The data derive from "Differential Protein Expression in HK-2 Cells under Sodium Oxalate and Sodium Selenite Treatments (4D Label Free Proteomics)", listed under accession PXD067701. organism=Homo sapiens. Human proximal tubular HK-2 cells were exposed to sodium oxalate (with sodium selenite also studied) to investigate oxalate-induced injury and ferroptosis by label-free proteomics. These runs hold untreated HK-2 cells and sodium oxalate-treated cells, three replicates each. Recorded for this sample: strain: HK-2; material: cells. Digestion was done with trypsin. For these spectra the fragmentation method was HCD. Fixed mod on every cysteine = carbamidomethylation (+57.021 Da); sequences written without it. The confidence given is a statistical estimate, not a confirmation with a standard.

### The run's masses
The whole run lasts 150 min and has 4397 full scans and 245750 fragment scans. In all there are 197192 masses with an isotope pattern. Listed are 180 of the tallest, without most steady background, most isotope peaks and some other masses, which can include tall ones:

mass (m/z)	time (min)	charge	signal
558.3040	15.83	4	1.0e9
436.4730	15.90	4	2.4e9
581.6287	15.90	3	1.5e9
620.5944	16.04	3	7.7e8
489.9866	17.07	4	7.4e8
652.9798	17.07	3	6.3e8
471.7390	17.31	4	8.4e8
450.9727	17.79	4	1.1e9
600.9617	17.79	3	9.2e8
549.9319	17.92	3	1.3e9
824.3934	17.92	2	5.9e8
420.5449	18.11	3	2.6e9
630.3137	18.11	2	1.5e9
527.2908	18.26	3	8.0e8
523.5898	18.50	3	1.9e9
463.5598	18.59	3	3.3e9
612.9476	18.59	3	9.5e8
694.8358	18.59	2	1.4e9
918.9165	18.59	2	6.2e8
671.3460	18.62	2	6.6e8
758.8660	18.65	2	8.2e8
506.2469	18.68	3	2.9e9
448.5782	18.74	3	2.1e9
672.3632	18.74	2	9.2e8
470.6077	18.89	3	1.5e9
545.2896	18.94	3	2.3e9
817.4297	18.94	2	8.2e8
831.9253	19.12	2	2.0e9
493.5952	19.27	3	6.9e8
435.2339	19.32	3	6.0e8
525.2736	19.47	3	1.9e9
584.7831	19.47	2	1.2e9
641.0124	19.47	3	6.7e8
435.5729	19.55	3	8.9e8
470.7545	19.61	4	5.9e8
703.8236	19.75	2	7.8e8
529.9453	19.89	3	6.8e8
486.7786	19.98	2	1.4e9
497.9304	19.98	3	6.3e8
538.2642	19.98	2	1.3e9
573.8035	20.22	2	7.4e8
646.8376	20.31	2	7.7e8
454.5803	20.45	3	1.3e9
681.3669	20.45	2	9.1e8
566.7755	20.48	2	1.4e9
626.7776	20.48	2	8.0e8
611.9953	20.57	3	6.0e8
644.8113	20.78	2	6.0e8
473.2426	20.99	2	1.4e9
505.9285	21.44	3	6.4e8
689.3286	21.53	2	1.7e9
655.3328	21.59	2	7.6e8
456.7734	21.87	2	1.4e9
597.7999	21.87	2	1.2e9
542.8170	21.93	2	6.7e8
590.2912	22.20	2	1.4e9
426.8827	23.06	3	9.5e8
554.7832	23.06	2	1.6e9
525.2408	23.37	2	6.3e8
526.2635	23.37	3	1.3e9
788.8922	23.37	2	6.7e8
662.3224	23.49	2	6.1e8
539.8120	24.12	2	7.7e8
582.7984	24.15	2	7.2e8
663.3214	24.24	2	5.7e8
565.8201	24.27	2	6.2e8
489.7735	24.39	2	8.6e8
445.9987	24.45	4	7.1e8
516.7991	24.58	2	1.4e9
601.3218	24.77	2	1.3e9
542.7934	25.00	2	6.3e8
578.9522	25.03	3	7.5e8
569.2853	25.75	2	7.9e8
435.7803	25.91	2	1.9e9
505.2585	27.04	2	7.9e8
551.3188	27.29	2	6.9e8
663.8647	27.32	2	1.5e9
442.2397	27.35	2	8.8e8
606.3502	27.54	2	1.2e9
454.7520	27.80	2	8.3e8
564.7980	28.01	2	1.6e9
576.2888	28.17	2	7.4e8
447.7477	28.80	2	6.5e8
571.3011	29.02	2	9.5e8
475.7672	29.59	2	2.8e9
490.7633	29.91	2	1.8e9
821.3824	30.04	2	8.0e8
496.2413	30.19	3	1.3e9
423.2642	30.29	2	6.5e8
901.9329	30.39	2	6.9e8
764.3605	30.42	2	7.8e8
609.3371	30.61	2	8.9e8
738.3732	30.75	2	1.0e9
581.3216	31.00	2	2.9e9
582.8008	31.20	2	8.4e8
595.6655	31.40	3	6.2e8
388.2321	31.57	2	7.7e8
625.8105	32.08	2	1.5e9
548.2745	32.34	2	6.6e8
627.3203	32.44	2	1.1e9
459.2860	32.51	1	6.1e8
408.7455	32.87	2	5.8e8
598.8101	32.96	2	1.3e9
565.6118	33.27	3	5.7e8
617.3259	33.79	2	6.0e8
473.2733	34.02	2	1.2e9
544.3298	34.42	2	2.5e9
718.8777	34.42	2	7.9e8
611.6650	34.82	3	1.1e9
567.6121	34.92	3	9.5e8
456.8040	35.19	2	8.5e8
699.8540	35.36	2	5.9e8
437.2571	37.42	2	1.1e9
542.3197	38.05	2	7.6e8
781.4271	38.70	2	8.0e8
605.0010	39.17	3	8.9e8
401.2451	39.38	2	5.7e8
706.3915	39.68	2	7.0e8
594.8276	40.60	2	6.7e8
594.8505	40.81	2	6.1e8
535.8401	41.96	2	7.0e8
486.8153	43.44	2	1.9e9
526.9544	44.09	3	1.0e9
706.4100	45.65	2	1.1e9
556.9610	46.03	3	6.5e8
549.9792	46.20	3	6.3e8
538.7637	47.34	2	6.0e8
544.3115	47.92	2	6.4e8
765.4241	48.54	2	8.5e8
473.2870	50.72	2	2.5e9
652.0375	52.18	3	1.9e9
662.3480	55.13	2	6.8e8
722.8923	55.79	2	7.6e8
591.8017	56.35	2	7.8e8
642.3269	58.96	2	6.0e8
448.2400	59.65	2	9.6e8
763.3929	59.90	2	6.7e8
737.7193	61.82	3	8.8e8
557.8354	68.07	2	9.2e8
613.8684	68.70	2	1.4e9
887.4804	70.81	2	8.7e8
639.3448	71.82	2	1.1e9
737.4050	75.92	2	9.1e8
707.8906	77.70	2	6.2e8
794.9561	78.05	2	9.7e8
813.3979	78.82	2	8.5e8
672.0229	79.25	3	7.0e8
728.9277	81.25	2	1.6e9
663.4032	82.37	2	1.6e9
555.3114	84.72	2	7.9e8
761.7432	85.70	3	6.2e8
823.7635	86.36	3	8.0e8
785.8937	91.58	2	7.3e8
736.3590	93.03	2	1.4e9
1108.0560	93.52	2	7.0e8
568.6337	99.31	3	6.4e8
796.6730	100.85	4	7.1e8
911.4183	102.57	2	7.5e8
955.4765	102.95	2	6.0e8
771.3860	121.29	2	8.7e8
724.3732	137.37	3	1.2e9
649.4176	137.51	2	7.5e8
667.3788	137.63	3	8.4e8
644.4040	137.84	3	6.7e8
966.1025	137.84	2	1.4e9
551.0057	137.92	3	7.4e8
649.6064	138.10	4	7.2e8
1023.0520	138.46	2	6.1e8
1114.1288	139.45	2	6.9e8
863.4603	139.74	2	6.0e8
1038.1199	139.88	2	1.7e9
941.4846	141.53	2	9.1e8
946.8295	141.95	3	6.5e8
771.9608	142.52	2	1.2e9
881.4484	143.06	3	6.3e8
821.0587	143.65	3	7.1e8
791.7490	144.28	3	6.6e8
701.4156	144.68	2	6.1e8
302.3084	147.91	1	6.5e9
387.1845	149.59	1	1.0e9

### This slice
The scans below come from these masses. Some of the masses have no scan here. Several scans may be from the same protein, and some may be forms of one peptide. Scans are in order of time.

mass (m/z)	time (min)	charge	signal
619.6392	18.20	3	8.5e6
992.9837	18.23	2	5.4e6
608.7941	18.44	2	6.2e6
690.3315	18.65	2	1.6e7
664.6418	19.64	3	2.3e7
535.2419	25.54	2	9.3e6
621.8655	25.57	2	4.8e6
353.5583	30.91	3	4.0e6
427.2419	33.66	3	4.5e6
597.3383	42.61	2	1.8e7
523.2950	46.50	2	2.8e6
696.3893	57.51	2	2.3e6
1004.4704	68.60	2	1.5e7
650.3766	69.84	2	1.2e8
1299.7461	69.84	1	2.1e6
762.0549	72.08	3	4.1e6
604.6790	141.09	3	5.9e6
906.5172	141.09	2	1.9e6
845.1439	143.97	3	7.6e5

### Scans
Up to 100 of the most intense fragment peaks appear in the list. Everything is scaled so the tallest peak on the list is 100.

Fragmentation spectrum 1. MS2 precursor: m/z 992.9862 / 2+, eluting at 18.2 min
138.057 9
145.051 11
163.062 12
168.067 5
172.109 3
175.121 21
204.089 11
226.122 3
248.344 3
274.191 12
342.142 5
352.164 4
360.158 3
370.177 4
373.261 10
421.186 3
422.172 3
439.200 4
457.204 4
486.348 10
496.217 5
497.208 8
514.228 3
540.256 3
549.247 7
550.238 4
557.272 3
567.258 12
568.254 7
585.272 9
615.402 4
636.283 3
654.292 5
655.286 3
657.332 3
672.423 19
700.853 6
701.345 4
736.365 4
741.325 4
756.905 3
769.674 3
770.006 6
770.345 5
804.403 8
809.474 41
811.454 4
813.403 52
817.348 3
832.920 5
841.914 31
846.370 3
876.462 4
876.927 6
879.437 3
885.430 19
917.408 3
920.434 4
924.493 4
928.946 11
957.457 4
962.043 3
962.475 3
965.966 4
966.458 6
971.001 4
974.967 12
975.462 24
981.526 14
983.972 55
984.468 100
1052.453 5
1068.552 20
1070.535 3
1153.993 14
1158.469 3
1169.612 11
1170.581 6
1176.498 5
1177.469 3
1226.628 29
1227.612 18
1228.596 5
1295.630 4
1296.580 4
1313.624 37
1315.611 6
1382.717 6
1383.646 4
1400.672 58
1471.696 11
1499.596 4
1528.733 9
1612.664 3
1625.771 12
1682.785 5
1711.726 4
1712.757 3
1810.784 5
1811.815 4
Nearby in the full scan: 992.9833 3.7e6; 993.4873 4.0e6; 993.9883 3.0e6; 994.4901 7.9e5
Interpretation: QSSGPGASSGTSGDHGELVVR (prob. 0.99)
Ion assignments: 175.121 y1; 226.122 int(PGA); 274.191 y2; 342.142 b4-H2O; 360.158 b4; 373.261 y3; 439.200 b5-H2O; 457.204 b5; 486.348 y4; 496.217 b6-H2O; 497.208 b6-NH3; 514.228 b6; 557.272 a7; 567.258 b7-H2O; 585.272 b7; 654.292 b8-H2O; 657.332 y13++; 700.853 y14++; 736.365 y15++; 741.325 b9-H2O; 804.403 y17-H2O++; 809.474 y7; 813.403 y17++; 832.920 y18-H2O++; 841.914 y18++; 876.927 y19-NH3++; 885.430 y19++; 917.408 b11; 920.434 y20-NH3++; 924.493 y8; 928.946 y20++; 981.526 y9; 983.972 precursor-H2O++; 984.468 precursor-NH3++; 1068.552 y10; 1158.469 b14-H2O; 1169.612 y11; 1176.498 b14; 1226.628 y12; 1295.630 y13-H2O; 1313.624 y13; 1383.646 y14-NH3; 1400.672 y14; 1471.696 y15; 1499.596 b17; 1528.733 y16; 1612.664 b18; 1625.771 y17; 1682.785 y18; 1711.726 b19

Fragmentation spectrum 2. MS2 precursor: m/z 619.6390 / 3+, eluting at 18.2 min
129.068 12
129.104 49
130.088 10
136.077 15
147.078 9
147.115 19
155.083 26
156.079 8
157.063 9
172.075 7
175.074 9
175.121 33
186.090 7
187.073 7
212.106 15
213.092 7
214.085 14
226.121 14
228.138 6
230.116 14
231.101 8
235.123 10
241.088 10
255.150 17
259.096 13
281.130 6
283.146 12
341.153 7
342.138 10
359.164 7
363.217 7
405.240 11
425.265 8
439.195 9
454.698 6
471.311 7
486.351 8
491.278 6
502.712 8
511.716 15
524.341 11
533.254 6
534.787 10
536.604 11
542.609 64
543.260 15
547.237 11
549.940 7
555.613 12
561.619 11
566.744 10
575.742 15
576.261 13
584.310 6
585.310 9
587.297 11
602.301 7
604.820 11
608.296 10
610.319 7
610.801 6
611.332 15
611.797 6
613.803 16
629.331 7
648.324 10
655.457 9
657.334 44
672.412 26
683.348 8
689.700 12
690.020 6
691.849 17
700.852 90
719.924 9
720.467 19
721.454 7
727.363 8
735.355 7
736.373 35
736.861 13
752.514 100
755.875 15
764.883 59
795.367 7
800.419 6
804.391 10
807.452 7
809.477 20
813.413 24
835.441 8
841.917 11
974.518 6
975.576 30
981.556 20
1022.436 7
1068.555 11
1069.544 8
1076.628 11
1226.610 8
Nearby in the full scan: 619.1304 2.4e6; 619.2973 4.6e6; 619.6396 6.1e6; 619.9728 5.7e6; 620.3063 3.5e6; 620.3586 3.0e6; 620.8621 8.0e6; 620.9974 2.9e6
Against scan 1, this peptide measures about 128.06 Da lighter. The two peak together, so the shorter may have broken off the longer in the ion source. The peaks in common include scan 1's y7, y10, y12, y13++, y14++, y15++, y17++ and y18++.
Interpretation: SSGPGASSGTSGDHGELVVR (prob. 0.99)
Ion assignments: 147.078 a2; 157.063 b2-H2O; 175.074 b2; 175.121 y1; 212.106 int(GPG); 214.085 b3-H2O; 226.121 int(PGA); 283.146 int(GPGA); 405.240 y7++; 439.195 b6-H2O; 486.351 y4; 534.787 y10++; 542.609 y17+++; 561.619 y18+++; 585.310 y11++; 604.820 y12-H2O++; 648.324 y13-H2O++; 657.334 y13++; 672.412 y6; 691.849 y14-H2O++; 700.852 y14++; 727.363 y15-H2O++; 736.373 y15++; 755.875 y16-H2O++; 764.883 y16++; 804.391 y17-H2O++; 809.477 y7; 813.413 y17++; 841.917 y18++; 1068.555 y10; 1226.610 y12

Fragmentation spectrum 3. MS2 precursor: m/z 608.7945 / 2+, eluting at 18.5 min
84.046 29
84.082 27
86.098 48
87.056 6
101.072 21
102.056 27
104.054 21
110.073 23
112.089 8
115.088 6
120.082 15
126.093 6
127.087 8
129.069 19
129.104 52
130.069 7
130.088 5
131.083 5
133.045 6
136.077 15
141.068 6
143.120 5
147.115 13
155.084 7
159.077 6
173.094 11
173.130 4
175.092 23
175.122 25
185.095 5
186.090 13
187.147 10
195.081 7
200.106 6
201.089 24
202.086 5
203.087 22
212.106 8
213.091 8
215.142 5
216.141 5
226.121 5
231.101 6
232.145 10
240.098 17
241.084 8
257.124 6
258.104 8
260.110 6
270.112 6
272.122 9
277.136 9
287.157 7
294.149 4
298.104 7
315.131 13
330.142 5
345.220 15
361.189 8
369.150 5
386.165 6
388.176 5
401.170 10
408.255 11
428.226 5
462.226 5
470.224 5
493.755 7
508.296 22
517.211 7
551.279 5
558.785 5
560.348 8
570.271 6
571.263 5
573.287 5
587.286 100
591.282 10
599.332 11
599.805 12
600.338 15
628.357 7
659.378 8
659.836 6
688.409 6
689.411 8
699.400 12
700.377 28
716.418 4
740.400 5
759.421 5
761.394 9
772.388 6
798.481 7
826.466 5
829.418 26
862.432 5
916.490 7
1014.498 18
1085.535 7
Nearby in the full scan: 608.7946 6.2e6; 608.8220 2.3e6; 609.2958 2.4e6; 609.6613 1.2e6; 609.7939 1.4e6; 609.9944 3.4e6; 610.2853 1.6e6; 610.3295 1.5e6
Interpretation: MAGQEIPEEGR (prob. 0.99)
Ion assignments: 84.046 immonium E-H2O; 86.098 immonium L/I; 101.072 immonium Q; 102.056 immonium E; 104.054 immonium M; 112.089 immonium R-NH3; 175.092 a2; 175.122 y1; 203.087 b2; 232.145 y2; 260.110 b3; 294.149 y5++; 361.189 y3; 388.176 b4; 517.211 b5; 587.286 y5; 700.377 y6; 829.418 y7; 1014.498 y9; 1085.535 y10

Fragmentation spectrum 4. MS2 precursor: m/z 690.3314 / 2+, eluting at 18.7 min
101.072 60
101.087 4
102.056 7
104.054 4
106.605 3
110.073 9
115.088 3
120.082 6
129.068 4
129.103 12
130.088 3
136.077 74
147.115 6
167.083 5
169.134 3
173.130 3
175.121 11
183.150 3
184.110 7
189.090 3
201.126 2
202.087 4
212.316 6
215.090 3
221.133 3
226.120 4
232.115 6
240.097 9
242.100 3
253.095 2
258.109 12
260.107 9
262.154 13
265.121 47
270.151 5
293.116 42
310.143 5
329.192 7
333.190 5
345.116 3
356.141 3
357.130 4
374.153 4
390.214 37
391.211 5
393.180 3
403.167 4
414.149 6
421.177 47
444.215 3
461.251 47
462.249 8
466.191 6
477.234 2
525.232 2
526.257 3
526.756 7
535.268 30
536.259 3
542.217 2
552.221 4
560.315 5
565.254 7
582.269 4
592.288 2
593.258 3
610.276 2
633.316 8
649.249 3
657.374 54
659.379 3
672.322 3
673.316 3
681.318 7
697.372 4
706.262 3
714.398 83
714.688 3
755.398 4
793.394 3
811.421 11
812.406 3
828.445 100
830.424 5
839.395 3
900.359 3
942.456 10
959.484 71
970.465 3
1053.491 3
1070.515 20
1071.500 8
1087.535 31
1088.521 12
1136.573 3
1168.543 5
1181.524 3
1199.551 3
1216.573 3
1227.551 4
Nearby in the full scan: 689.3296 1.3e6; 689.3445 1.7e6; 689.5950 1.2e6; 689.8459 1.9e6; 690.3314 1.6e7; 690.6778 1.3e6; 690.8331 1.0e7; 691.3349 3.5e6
Interpretation: YEQMNGPVAGASR (prob. 0.99)
Ion assignments: 101.072 immonium Q; 102.056 immonium E; 104.054 immonium M; 129.068 int(AG); 136.077 immonium Y; 175.121 y1; 232.115 int(QM-CO); 258.109 int(EQ); 260.107 int(QM); 262.154 y2; 265.121 a2; 293.116 b2; 329.192 y7++; 333.190 y3; 374.153 int(QMN); 390.214 y4; 393.180 a3; 403.167 b3-H2O; 421.177 b3; 461.251 y5; 535.268 y11-H2O++; 552.221 b4; 560.315 y6; 657.374 y7; 681.318 precursor-H2O++; 697.372 y8-NH3; 706.262 b6-NH3; 714.398 y8; 811.421 y9-NH3; 828.445 y9; 942.456 y10-NH3; 959.484 y10; 1070.515 y11-NH3; 1087.535 y11; 1199.551 y12-NH3; 1216.573 y12

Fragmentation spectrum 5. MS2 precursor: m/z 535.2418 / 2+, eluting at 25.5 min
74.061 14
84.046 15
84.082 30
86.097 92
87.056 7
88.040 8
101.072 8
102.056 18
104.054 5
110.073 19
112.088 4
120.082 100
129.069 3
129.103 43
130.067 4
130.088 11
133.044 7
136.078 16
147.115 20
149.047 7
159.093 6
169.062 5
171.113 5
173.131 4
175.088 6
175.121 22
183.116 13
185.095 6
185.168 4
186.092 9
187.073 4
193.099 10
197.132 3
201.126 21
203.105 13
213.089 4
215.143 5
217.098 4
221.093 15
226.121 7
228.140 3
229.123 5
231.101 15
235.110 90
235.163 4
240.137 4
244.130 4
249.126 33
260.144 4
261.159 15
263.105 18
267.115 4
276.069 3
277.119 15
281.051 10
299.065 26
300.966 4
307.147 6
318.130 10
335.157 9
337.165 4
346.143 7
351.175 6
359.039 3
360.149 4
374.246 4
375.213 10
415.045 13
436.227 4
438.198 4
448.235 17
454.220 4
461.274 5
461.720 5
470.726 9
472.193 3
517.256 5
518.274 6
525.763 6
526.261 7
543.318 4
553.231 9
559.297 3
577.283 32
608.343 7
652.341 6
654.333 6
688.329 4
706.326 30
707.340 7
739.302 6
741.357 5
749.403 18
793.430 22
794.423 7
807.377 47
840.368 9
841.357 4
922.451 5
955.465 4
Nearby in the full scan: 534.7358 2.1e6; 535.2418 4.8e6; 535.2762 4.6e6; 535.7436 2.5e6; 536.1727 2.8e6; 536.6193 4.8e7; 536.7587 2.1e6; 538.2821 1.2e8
Interpretation: DFTEEICR (prob. 0.99)
Ion assignments: 74.061 immonium T; 84.046 immonium E-H2O; 86.097 immonium L/I; 88.040 a1; 102.056 immonium E; 112.088 immonium R-NH3; 120.082 immonium F; 133.044 immonium C(cam); 175.121 y1; 235.110 a2; 263.105 b2; 318.130 y2-NH3; 335.157 y2; 346.143 b3-H2O; 448.235 y3; 577.283 y4; 706.326 y5; 807.377 y6

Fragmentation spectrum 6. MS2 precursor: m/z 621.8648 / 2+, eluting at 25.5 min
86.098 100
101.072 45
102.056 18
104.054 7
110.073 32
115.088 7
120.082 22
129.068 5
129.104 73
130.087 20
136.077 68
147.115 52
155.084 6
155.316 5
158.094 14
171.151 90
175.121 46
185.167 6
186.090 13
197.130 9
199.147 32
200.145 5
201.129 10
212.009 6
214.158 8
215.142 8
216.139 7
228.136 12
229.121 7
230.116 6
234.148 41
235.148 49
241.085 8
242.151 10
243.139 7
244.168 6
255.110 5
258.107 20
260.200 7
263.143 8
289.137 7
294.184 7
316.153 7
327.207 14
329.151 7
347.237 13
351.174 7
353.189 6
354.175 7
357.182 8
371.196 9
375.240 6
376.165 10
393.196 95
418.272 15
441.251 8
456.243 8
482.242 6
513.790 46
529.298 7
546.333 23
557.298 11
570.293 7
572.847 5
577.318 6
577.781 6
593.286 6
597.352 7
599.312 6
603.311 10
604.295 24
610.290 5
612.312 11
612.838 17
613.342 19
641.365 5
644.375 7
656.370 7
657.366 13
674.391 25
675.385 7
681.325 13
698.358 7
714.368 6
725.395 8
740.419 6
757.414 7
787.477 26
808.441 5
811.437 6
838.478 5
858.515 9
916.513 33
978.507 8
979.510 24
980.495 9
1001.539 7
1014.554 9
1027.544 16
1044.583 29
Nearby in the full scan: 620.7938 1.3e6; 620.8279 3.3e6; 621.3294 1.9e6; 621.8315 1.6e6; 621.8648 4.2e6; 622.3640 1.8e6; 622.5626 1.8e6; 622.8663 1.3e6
Interpretation: VVQELQQAISK (prob. 0.99)
Ion assignments: 86.098 immonium L/I; 101.072 immonium Q; 102.056 immonium E; 129.104 y1-H2O; 130.087 y1-NH3; 147.115 y1; 171.151 a2; 199.147 b2; 216.139 y2-H2O; 234.148 y2; 327.207 b3; 347.237 y3; 353.189 int(QEL-H2O); 357.182 int(VQE); 371.196 int(QEL); 418.272 y4; 441.251 int(LQQA); 513.790 y9-H2O++; 529.298 y5-NH3; 546.333 y5; 657.366 y6-NH3; 674.391 y6; 787.477 y7; 916.513 y8; 1027.544 y9-NH3; 1044.583 y9

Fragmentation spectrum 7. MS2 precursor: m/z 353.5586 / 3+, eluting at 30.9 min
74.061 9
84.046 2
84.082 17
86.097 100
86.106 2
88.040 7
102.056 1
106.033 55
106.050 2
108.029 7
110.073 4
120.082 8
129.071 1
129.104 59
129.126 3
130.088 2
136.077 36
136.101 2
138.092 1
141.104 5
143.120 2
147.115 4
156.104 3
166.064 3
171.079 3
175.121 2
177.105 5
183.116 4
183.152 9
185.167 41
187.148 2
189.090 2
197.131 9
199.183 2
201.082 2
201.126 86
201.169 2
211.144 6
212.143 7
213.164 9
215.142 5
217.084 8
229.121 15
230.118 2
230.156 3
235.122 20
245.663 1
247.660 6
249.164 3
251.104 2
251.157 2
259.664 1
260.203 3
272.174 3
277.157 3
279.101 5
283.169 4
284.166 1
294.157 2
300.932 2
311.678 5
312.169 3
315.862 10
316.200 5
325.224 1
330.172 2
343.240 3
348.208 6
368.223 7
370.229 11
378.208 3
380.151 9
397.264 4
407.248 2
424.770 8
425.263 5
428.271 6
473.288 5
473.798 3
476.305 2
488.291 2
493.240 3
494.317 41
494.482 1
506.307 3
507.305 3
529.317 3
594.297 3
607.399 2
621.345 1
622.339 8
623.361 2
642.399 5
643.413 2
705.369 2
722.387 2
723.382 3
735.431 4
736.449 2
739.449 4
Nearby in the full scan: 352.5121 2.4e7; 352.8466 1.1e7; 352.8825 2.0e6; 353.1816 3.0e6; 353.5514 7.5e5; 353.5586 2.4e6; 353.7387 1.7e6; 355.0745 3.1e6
Interpretation: LPLLGHGVPR (prob. 0.80); else other (prob. 0.20)
Ion assignments: 86.097 immonium L/I; 110.073 immonium H; 175.121 y1; 183.152 a2; 211.144 b2; 272.174 y2; 283.169 y5++; 311.678 y6++; 315.862 y9+++; 316.200 b6++; 368.223 y7++; 424.770 y8++; 428.271 y4; 473.288 y9++; 622.339 y6; 735.431 y7

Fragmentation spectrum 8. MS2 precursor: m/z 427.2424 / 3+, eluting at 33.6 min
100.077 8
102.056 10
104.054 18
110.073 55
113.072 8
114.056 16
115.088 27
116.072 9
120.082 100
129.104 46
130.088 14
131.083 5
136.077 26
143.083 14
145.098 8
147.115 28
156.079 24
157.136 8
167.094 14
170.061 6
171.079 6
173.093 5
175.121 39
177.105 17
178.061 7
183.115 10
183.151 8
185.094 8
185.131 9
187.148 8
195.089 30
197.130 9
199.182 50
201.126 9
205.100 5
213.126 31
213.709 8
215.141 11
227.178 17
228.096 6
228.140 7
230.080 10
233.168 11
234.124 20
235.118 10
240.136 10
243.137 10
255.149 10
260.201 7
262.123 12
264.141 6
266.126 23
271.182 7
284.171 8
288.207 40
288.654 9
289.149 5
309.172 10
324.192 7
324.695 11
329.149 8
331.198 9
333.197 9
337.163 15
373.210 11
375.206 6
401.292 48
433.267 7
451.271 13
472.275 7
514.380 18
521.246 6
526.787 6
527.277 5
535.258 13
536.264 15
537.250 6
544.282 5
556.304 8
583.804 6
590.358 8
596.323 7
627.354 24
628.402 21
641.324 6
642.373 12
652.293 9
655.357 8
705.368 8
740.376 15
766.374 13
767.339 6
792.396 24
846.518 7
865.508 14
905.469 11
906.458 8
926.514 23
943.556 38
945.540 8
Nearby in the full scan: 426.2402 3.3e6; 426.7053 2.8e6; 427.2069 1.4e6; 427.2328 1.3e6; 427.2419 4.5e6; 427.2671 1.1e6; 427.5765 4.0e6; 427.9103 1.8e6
Interpretation: AAGHPSMNLLLR (prob. 0.99)
Ion assignments: 104.054 immonium M; 110.073 immonium H; 115.088 a2; 143.083 b2; 175.121 y1; 266.126 int(AGH); 271.182 y2-NH3; 288.207 y2; 309.172 a4; 337.163 b4; 401.292 y3; 472.275 y8++; 514.380 y4; 521.246 b6; 544.282 b11-H2O++; 596.323 y11-NH3++; 628.402 y5; 652.293 b7; 926.514 y8-NH3; 943.556 y8

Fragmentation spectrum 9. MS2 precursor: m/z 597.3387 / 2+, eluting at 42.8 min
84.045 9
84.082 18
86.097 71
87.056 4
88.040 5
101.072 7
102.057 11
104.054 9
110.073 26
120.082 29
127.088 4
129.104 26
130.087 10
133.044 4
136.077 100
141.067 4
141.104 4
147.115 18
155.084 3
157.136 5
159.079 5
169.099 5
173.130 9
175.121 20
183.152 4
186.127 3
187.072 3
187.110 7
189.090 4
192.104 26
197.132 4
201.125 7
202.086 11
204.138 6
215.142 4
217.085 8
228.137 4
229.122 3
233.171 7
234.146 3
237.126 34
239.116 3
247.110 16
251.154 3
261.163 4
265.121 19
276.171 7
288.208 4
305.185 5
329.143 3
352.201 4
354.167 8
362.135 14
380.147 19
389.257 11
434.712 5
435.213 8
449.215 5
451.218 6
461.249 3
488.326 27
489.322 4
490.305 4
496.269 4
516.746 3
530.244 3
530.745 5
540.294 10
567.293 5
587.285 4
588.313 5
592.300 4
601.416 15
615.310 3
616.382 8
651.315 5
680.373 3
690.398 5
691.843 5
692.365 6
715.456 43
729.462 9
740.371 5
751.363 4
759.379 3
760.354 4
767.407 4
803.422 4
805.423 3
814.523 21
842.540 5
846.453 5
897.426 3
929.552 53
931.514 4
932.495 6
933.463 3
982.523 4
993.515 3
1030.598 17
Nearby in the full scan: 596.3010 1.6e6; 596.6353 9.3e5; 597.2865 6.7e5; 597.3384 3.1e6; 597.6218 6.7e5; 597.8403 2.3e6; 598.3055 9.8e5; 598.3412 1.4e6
Interpretation: YTDVNIVTIR (prob. 0.99)
Ion assignments: 86.097 immonium L/I; 87.056 immonium N; 88.040 immonium D; 136.077 immonium Y; 173.130 int(VT-CO); 175.121 y1; 189.090 int(TD-CO); 197.132 int(TI-H2O); 201.125 int(VT); 215.142 int(TI); 217.085 int(TD); 228.137 int(NI); 237.126 a2; 247.110 b2-H2O; 265.121 b2; 288.208 y2; 362.135 b3-H2O; 380.147 b3; 389.257 y3; 488.326 y4; 601.416 y5; 715.456 y6; 805.423 b7; 814.523 y7; 929.552 y8; 1030.598 y9

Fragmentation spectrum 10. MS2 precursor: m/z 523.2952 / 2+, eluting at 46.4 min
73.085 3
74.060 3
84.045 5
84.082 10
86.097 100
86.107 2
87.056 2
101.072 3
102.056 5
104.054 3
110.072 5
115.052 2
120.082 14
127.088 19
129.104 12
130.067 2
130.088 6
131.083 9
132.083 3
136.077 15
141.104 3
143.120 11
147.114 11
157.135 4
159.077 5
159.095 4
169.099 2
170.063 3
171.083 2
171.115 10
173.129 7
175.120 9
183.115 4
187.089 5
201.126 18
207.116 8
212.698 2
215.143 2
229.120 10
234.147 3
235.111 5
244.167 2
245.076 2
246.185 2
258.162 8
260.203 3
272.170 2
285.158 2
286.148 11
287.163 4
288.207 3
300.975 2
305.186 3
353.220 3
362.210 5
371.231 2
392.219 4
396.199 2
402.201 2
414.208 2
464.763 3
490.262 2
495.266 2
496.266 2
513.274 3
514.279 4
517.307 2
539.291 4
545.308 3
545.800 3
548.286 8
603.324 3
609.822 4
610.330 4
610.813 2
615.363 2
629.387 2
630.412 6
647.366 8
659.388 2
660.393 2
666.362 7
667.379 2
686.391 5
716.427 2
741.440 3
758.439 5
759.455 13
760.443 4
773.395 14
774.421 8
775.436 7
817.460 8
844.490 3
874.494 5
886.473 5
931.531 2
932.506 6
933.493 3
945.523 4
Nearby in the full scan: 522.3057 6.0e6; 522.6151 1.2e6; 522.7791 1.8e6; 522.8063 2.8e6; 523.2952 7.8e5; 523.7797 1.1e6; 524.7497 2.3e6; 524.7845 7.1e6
Interpretation: LDGLVWGASK (prob. 0.95)
Ion assignments: 84.082 immonium K-NH3; 86.097 immonium L/I; 129.104 y1-H2O; 130.088 y1-NH3; 147.114 y1; 159.095 immonium W; 201.126 a2; 229.120 b2; 234.147 y2; 305.186 y3; 362.210 y4; 548.286 y5; 647.366 y6; 666.362 b6-H2O; 760.443 y7; 817.460 y8; 932.506 y9

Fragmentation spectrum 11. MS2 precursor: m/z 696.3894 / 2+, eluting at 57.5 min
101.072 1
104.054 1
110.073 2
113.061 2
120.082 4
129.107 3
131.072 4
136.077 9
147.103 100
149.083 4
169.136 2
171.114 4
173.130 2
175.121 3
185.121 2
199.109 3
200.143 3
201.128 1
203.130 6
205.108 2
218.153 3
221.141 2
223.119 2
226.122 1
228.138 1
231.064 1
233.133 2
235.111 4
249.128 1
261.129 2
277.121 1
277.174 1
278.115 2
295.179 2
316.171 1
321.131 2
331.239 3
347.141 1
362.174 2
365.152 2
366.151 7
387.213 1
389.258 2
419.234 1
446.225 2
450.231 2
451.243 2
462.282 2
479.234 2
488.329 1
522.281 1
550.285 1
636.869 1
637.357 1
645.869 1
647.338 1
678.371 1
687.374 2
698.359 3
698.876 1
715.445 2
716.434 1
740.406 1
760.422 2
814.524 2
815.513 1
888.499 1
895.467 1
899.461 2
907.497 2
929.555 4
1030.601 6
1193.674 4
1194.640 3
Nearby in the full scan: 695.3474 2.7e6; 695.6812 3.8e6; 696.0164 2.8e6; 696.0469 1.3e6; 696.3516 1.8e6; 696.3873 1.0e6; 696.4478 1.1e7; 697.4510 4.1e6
Against scan 9, the neutral mass is about 198.10 Da heavier. Shared peaks include that scan's y1, y3, y4, y6, y7, y8 and y9.
Interpretation: TPYTDVNIVTIR (prob. 0.99)
Ion assignments: 136.077 immonium Y; 171.114 a2; 175.121 y1; 199.109 b2; 362.174 b3; 389.258 y3; 488.329 y4; 636.869 y11-H2O++; 637.357 y11-NH3++; 645.869 y11++; 687.374 precursor-H2O++; 715.445 y6; 814.524 y7; 929.555 y8; 1030.601 y9; 1193.674 y10

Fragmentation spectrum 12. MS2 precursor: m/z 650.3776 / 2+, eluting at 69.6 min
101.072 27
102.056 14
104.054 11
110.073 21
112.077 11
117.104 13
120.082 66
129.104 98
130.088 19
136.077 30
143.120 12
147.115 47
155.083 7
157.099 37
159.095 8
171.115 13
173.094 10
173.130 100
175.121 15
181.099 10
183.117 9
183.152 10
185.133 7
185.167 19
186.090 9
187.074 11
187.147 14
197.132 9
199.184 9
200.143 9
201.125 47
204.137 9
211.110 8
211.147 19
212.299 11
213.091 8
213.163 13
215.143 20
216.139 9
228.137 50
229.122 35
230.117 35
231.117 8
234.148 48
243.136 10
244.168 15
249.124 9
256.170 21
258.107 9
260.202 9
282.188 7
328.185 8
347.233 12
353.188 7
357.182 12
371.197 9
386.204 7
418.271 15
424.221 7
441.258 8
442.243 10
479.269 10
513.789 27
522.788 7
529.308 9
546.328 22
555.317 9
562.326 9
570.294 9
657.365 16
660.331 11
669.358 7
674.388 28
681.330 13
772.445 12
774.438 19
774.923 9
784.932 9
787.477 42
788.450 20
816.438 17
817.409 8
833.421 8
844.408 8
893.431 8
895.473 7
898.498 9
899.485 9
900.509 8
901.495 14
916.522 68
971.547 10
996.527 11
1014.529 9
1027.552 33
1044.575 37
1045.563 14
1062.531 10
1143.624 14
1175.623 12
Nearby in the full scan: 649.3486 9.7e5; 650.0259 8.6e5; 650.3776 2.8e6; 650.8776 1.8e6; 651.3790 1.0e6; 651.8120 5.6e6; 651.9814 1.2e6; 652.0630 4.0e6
Relative to scan 6, this peptide measures about 57.03 Da heavier. Recurring here: that scan's y2, y3, y4, y5, y6, y7, y8 and y9. Moved by the same mass: scan 6's b2 to 256.170 (b3 here).
Interpretation: GVVQELQQAISK (prob. 0.99)
Ion assignments: 101.072 immonium Q; 102.056 immonium E; 129.104 a2; 130.088 y1-NH3; 147.115 y1; 157.099 b2; 216.139 y2-H2O; 234.148 y2; 256.170 b3; 347.233 y3; 353.188 int(QEL-H2O); 357.182 int(VQE); 371.197 int(QEL); 418.271 y4; 513.789 y9-H2O++; 522.788 y9++; 529.308 y5-NH3; 546.328 y5; 657.365 y6-NH3; 674.388 y6; 787.477 y7; 898.498 y8-H2O; 899.485 y8-NH3; 916.522 y8; 1027.552 y9-NH3; 1044.575 y9

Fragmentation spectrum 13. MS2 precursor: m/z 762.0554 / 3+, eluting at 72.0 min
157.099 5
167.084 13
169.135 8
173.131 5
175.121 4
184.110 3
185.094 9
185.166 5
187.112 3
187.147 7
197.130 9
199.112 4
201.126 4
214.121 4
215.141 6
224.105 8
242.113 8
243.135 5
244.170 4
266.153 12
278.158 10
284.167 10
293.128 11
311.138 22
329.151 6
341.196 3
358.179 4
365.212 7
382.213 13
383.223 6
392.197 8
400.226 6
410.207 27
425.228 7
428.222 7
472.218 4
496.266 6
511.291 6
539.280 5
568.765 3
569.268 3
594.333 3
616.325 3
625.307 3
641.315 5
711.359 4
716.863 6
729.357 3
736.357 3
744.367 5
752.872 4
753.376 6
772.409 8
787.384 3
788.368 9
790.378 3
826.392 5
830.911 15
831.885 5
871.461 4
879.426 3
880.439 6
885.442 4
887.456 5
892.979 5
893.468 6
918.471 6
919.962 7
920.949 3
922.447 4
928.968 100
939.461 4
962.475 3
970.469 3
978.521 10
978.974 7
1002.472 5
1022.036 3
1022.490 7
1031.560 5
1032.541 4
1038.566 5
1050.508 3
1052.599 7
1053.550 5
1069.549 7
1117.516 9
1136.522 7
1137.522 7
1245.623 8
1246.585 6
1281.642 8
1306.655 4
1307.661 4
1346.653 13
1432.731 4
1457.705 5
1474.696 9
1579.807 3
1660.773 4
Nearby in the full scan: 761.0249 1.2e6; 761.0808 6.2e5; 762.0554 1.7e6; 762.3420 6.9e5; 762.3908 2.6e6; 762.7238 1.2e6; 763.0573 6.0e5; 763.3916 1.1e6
Interpretation: SGPSVPVSVQTKDDVYEAFMK (prob. 0.99)
Ion assignments: 214.121 a3; 224.105 b3-H2O; 242.113 b3; 278.158 y2; 311.138 b4-H2O; 329.151 b4; 400.226 a5; 410.207 b5-H2O; 425.228 y3; 428.222 b5; 496.266 y4; 511.291 int(PVSVQ); 625.307 y5; 711.359 b8; 787.384 y13++; 788.368 y6; 830.911 y14++; 880.439 y15++; 887.456 y7; 919.962 y16-H2O++; 928.968 y16++; 978.521 y17++; 1002.472 y8; 1022.036 y18++; 1117.516 y9; 1346.653 y11; 1457.705 y12-NH3; 1474.696 y12; 1660.773 y14

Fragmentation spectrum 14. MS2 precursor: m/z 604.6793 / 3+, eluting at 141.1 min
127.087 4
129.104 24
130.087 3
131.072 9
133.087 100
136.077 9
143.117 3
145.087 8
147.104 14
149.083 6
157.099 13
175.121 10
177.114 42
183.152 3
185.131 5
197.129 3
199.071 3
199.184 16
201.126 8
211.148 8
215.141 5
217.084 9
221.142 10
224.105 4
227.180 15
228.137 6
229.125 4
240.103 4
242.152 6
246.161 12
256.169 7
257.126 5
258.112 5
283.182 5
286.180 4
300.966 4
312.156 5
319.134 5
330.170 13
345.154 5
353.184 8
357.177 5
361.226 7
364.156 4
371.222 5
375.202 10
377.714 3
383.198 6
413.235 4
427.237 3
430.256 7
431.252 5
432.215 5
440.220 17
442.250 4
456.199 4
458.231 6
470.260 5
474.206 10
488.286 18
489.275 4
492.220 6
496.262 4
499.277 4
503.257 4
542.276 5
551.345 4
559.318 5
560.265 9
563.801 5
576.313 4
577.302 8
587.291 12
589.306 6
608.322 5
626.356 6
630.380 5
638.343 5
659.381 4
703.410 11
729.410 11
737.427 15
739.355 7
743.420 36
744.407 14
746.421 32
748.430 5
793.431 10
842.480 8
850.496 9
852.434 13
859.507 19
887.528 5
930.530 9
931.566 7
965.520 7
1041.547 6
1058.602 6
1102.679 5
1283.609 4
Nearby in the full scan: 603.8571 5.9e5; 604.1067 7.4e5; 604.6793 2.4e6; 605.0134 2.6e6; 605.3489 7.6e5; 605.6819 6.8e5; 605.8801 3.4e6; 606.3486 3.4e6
Against scan 12, the neutral mass is about 512.28 Da heavier. Shared peaks include scan 12's b2 and b3. Shifted by that mass: that scan's y1 to 659.381 (y5 here), y2 to 746.421 (y6 here), y3 to 859.507 (y7 here), y5 to 1058.602 (y9 here).
Interpretation: GVVQELQQAISK(carb)LEAR (prob. 0.90)
Ion assignments: 129.104 a2; 157.099 b2; 175.121 y1; 246.161 y2; 256.169 b3; 357.177 int(VQE); 375.202 y3; 430.256 y7++; 488.286 y4; 626.356 b6; 659.381 y5; 746.421 y6; 842.480 y7-NH3; 859.507 y7; 1058.602 y9

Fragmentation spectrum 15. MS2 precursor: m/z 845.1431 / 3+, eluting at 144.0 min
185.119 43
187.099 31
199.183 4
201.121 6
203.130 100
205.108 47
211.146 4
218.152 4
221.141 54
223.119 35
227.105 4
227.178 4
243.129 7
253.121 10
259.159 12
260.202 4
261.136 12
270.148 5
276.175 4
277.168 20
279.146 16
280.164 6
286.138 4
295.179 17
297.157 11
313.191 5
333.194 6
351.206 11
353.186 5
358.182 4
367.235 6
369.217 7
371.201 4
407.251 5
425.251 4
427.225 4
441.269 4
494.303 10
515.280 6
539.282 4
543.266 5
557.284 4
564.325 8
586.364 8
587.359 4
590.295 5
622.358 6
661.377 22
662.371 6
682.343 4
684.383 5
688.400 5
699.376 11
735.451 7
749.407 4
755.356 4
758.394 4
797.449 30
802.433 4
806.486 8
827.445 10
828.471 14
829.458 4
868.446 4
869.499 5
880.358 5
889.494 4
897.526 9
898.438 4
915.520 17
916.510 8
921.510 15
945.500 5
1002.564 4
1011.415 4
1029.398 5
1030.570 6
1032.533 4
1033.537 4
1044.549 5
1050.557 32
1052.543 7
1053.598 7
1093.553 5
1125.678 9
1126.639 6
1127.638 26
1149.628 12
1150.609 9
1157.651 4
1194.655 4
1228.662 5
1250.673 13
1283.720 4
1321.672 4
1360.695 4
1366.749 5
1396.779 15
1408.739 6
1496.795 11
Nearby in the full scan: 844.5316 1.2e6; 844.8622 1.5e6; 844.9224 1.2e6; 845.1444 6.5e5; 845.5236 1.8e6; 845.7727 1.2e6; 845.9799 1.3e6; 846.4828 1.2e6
Interpretation: KTATALLESPLSATVEDALQSFLK (prob. 0.99)
Ion assignments: 260.202 y2; 494.303 y4; 586.364 b6; 622.358 y5; 684.383 b14-NH3++; 735.451 y6; 802.433 y23+++; 806.486 y7; 897.526 b9-H2O; 915.520 b9; 921.510 y8; 1032.533 y9-H2O; 1033.537 y9-NH3; 1050.557 y9; 1125.678 b11; 1149.628 y10; 1194.655 y23-NH3++; 1250.673 y11; 1283.720 b13; 1366.749 b14-H2O; 1408.739 y13

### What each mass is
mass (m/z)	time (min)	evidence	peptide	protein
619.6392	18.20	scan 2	SSGPGASSGTSGDHGELVVR	EEF1D
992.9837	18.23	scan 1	QSSGPGASSGTSGDHGELVVR	a variant or close relative of EEF1D
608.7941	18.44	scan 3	MAGQEIPEEGR	WBP11
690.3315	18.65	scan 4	YEQMNGPVAGASR	EEF1D
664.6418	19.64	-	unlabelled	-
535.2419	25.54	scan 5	DFTEEICR	IDH3A
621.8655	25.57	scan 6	VVQELQQAISK	EEF1D
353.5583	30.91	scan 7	LPLLGHGVPR (uncertain)	WBP11, if the peptide is right
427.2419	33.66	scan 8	AAGHPSMNLLLR	IDH3A
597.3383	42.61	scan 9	YTDVNIVTIR	IDH3A
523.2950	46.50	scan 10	LDGLVWGASK	EEF1D
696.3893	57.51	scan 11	TPYTDVNIVTIR	IDH3A
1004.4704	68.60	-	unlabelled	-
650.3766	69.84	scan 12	GVVQELQQAISK	EEF1D
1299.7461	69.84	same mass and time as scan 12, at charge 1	GVVQELQQAISK	EEF1D
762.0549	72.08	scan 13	SGPSVPVSVQTKDDVYEAFMK	WBP11
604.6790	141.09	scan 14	GVVQELQQAISK(carb)LEAR	EEF1D
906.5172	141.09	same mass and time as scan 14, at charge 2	GVVQELQQAISK(carb)LEAR	EEF1D
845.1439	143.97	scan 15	KTATALLESPLSATVEDALQSFLK	RMDN3

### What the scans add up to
- Scans 1, 2, 4, 6, 10, 12 and 14: 7 peptides of Elongation factor 1-delta (EEF1D, P29692) or of its close relatives.
- Scans 3 and 13: 2 peptides of WW domain-binding protein 11 (WBP11, Q9Y2W2). These scans cover residues 337-347 and 615-635 of its 641 residues. Scan 7 may belong here too.
- Scans 5, 8, 9 and 11: 4 peptides of Isocitrate dehydrogenase [NAD] subunit alpha, mitochondrial (IDH3A, P50213). These scans cover residues 104-115, 135-146 and 353-360 of its 366 residues.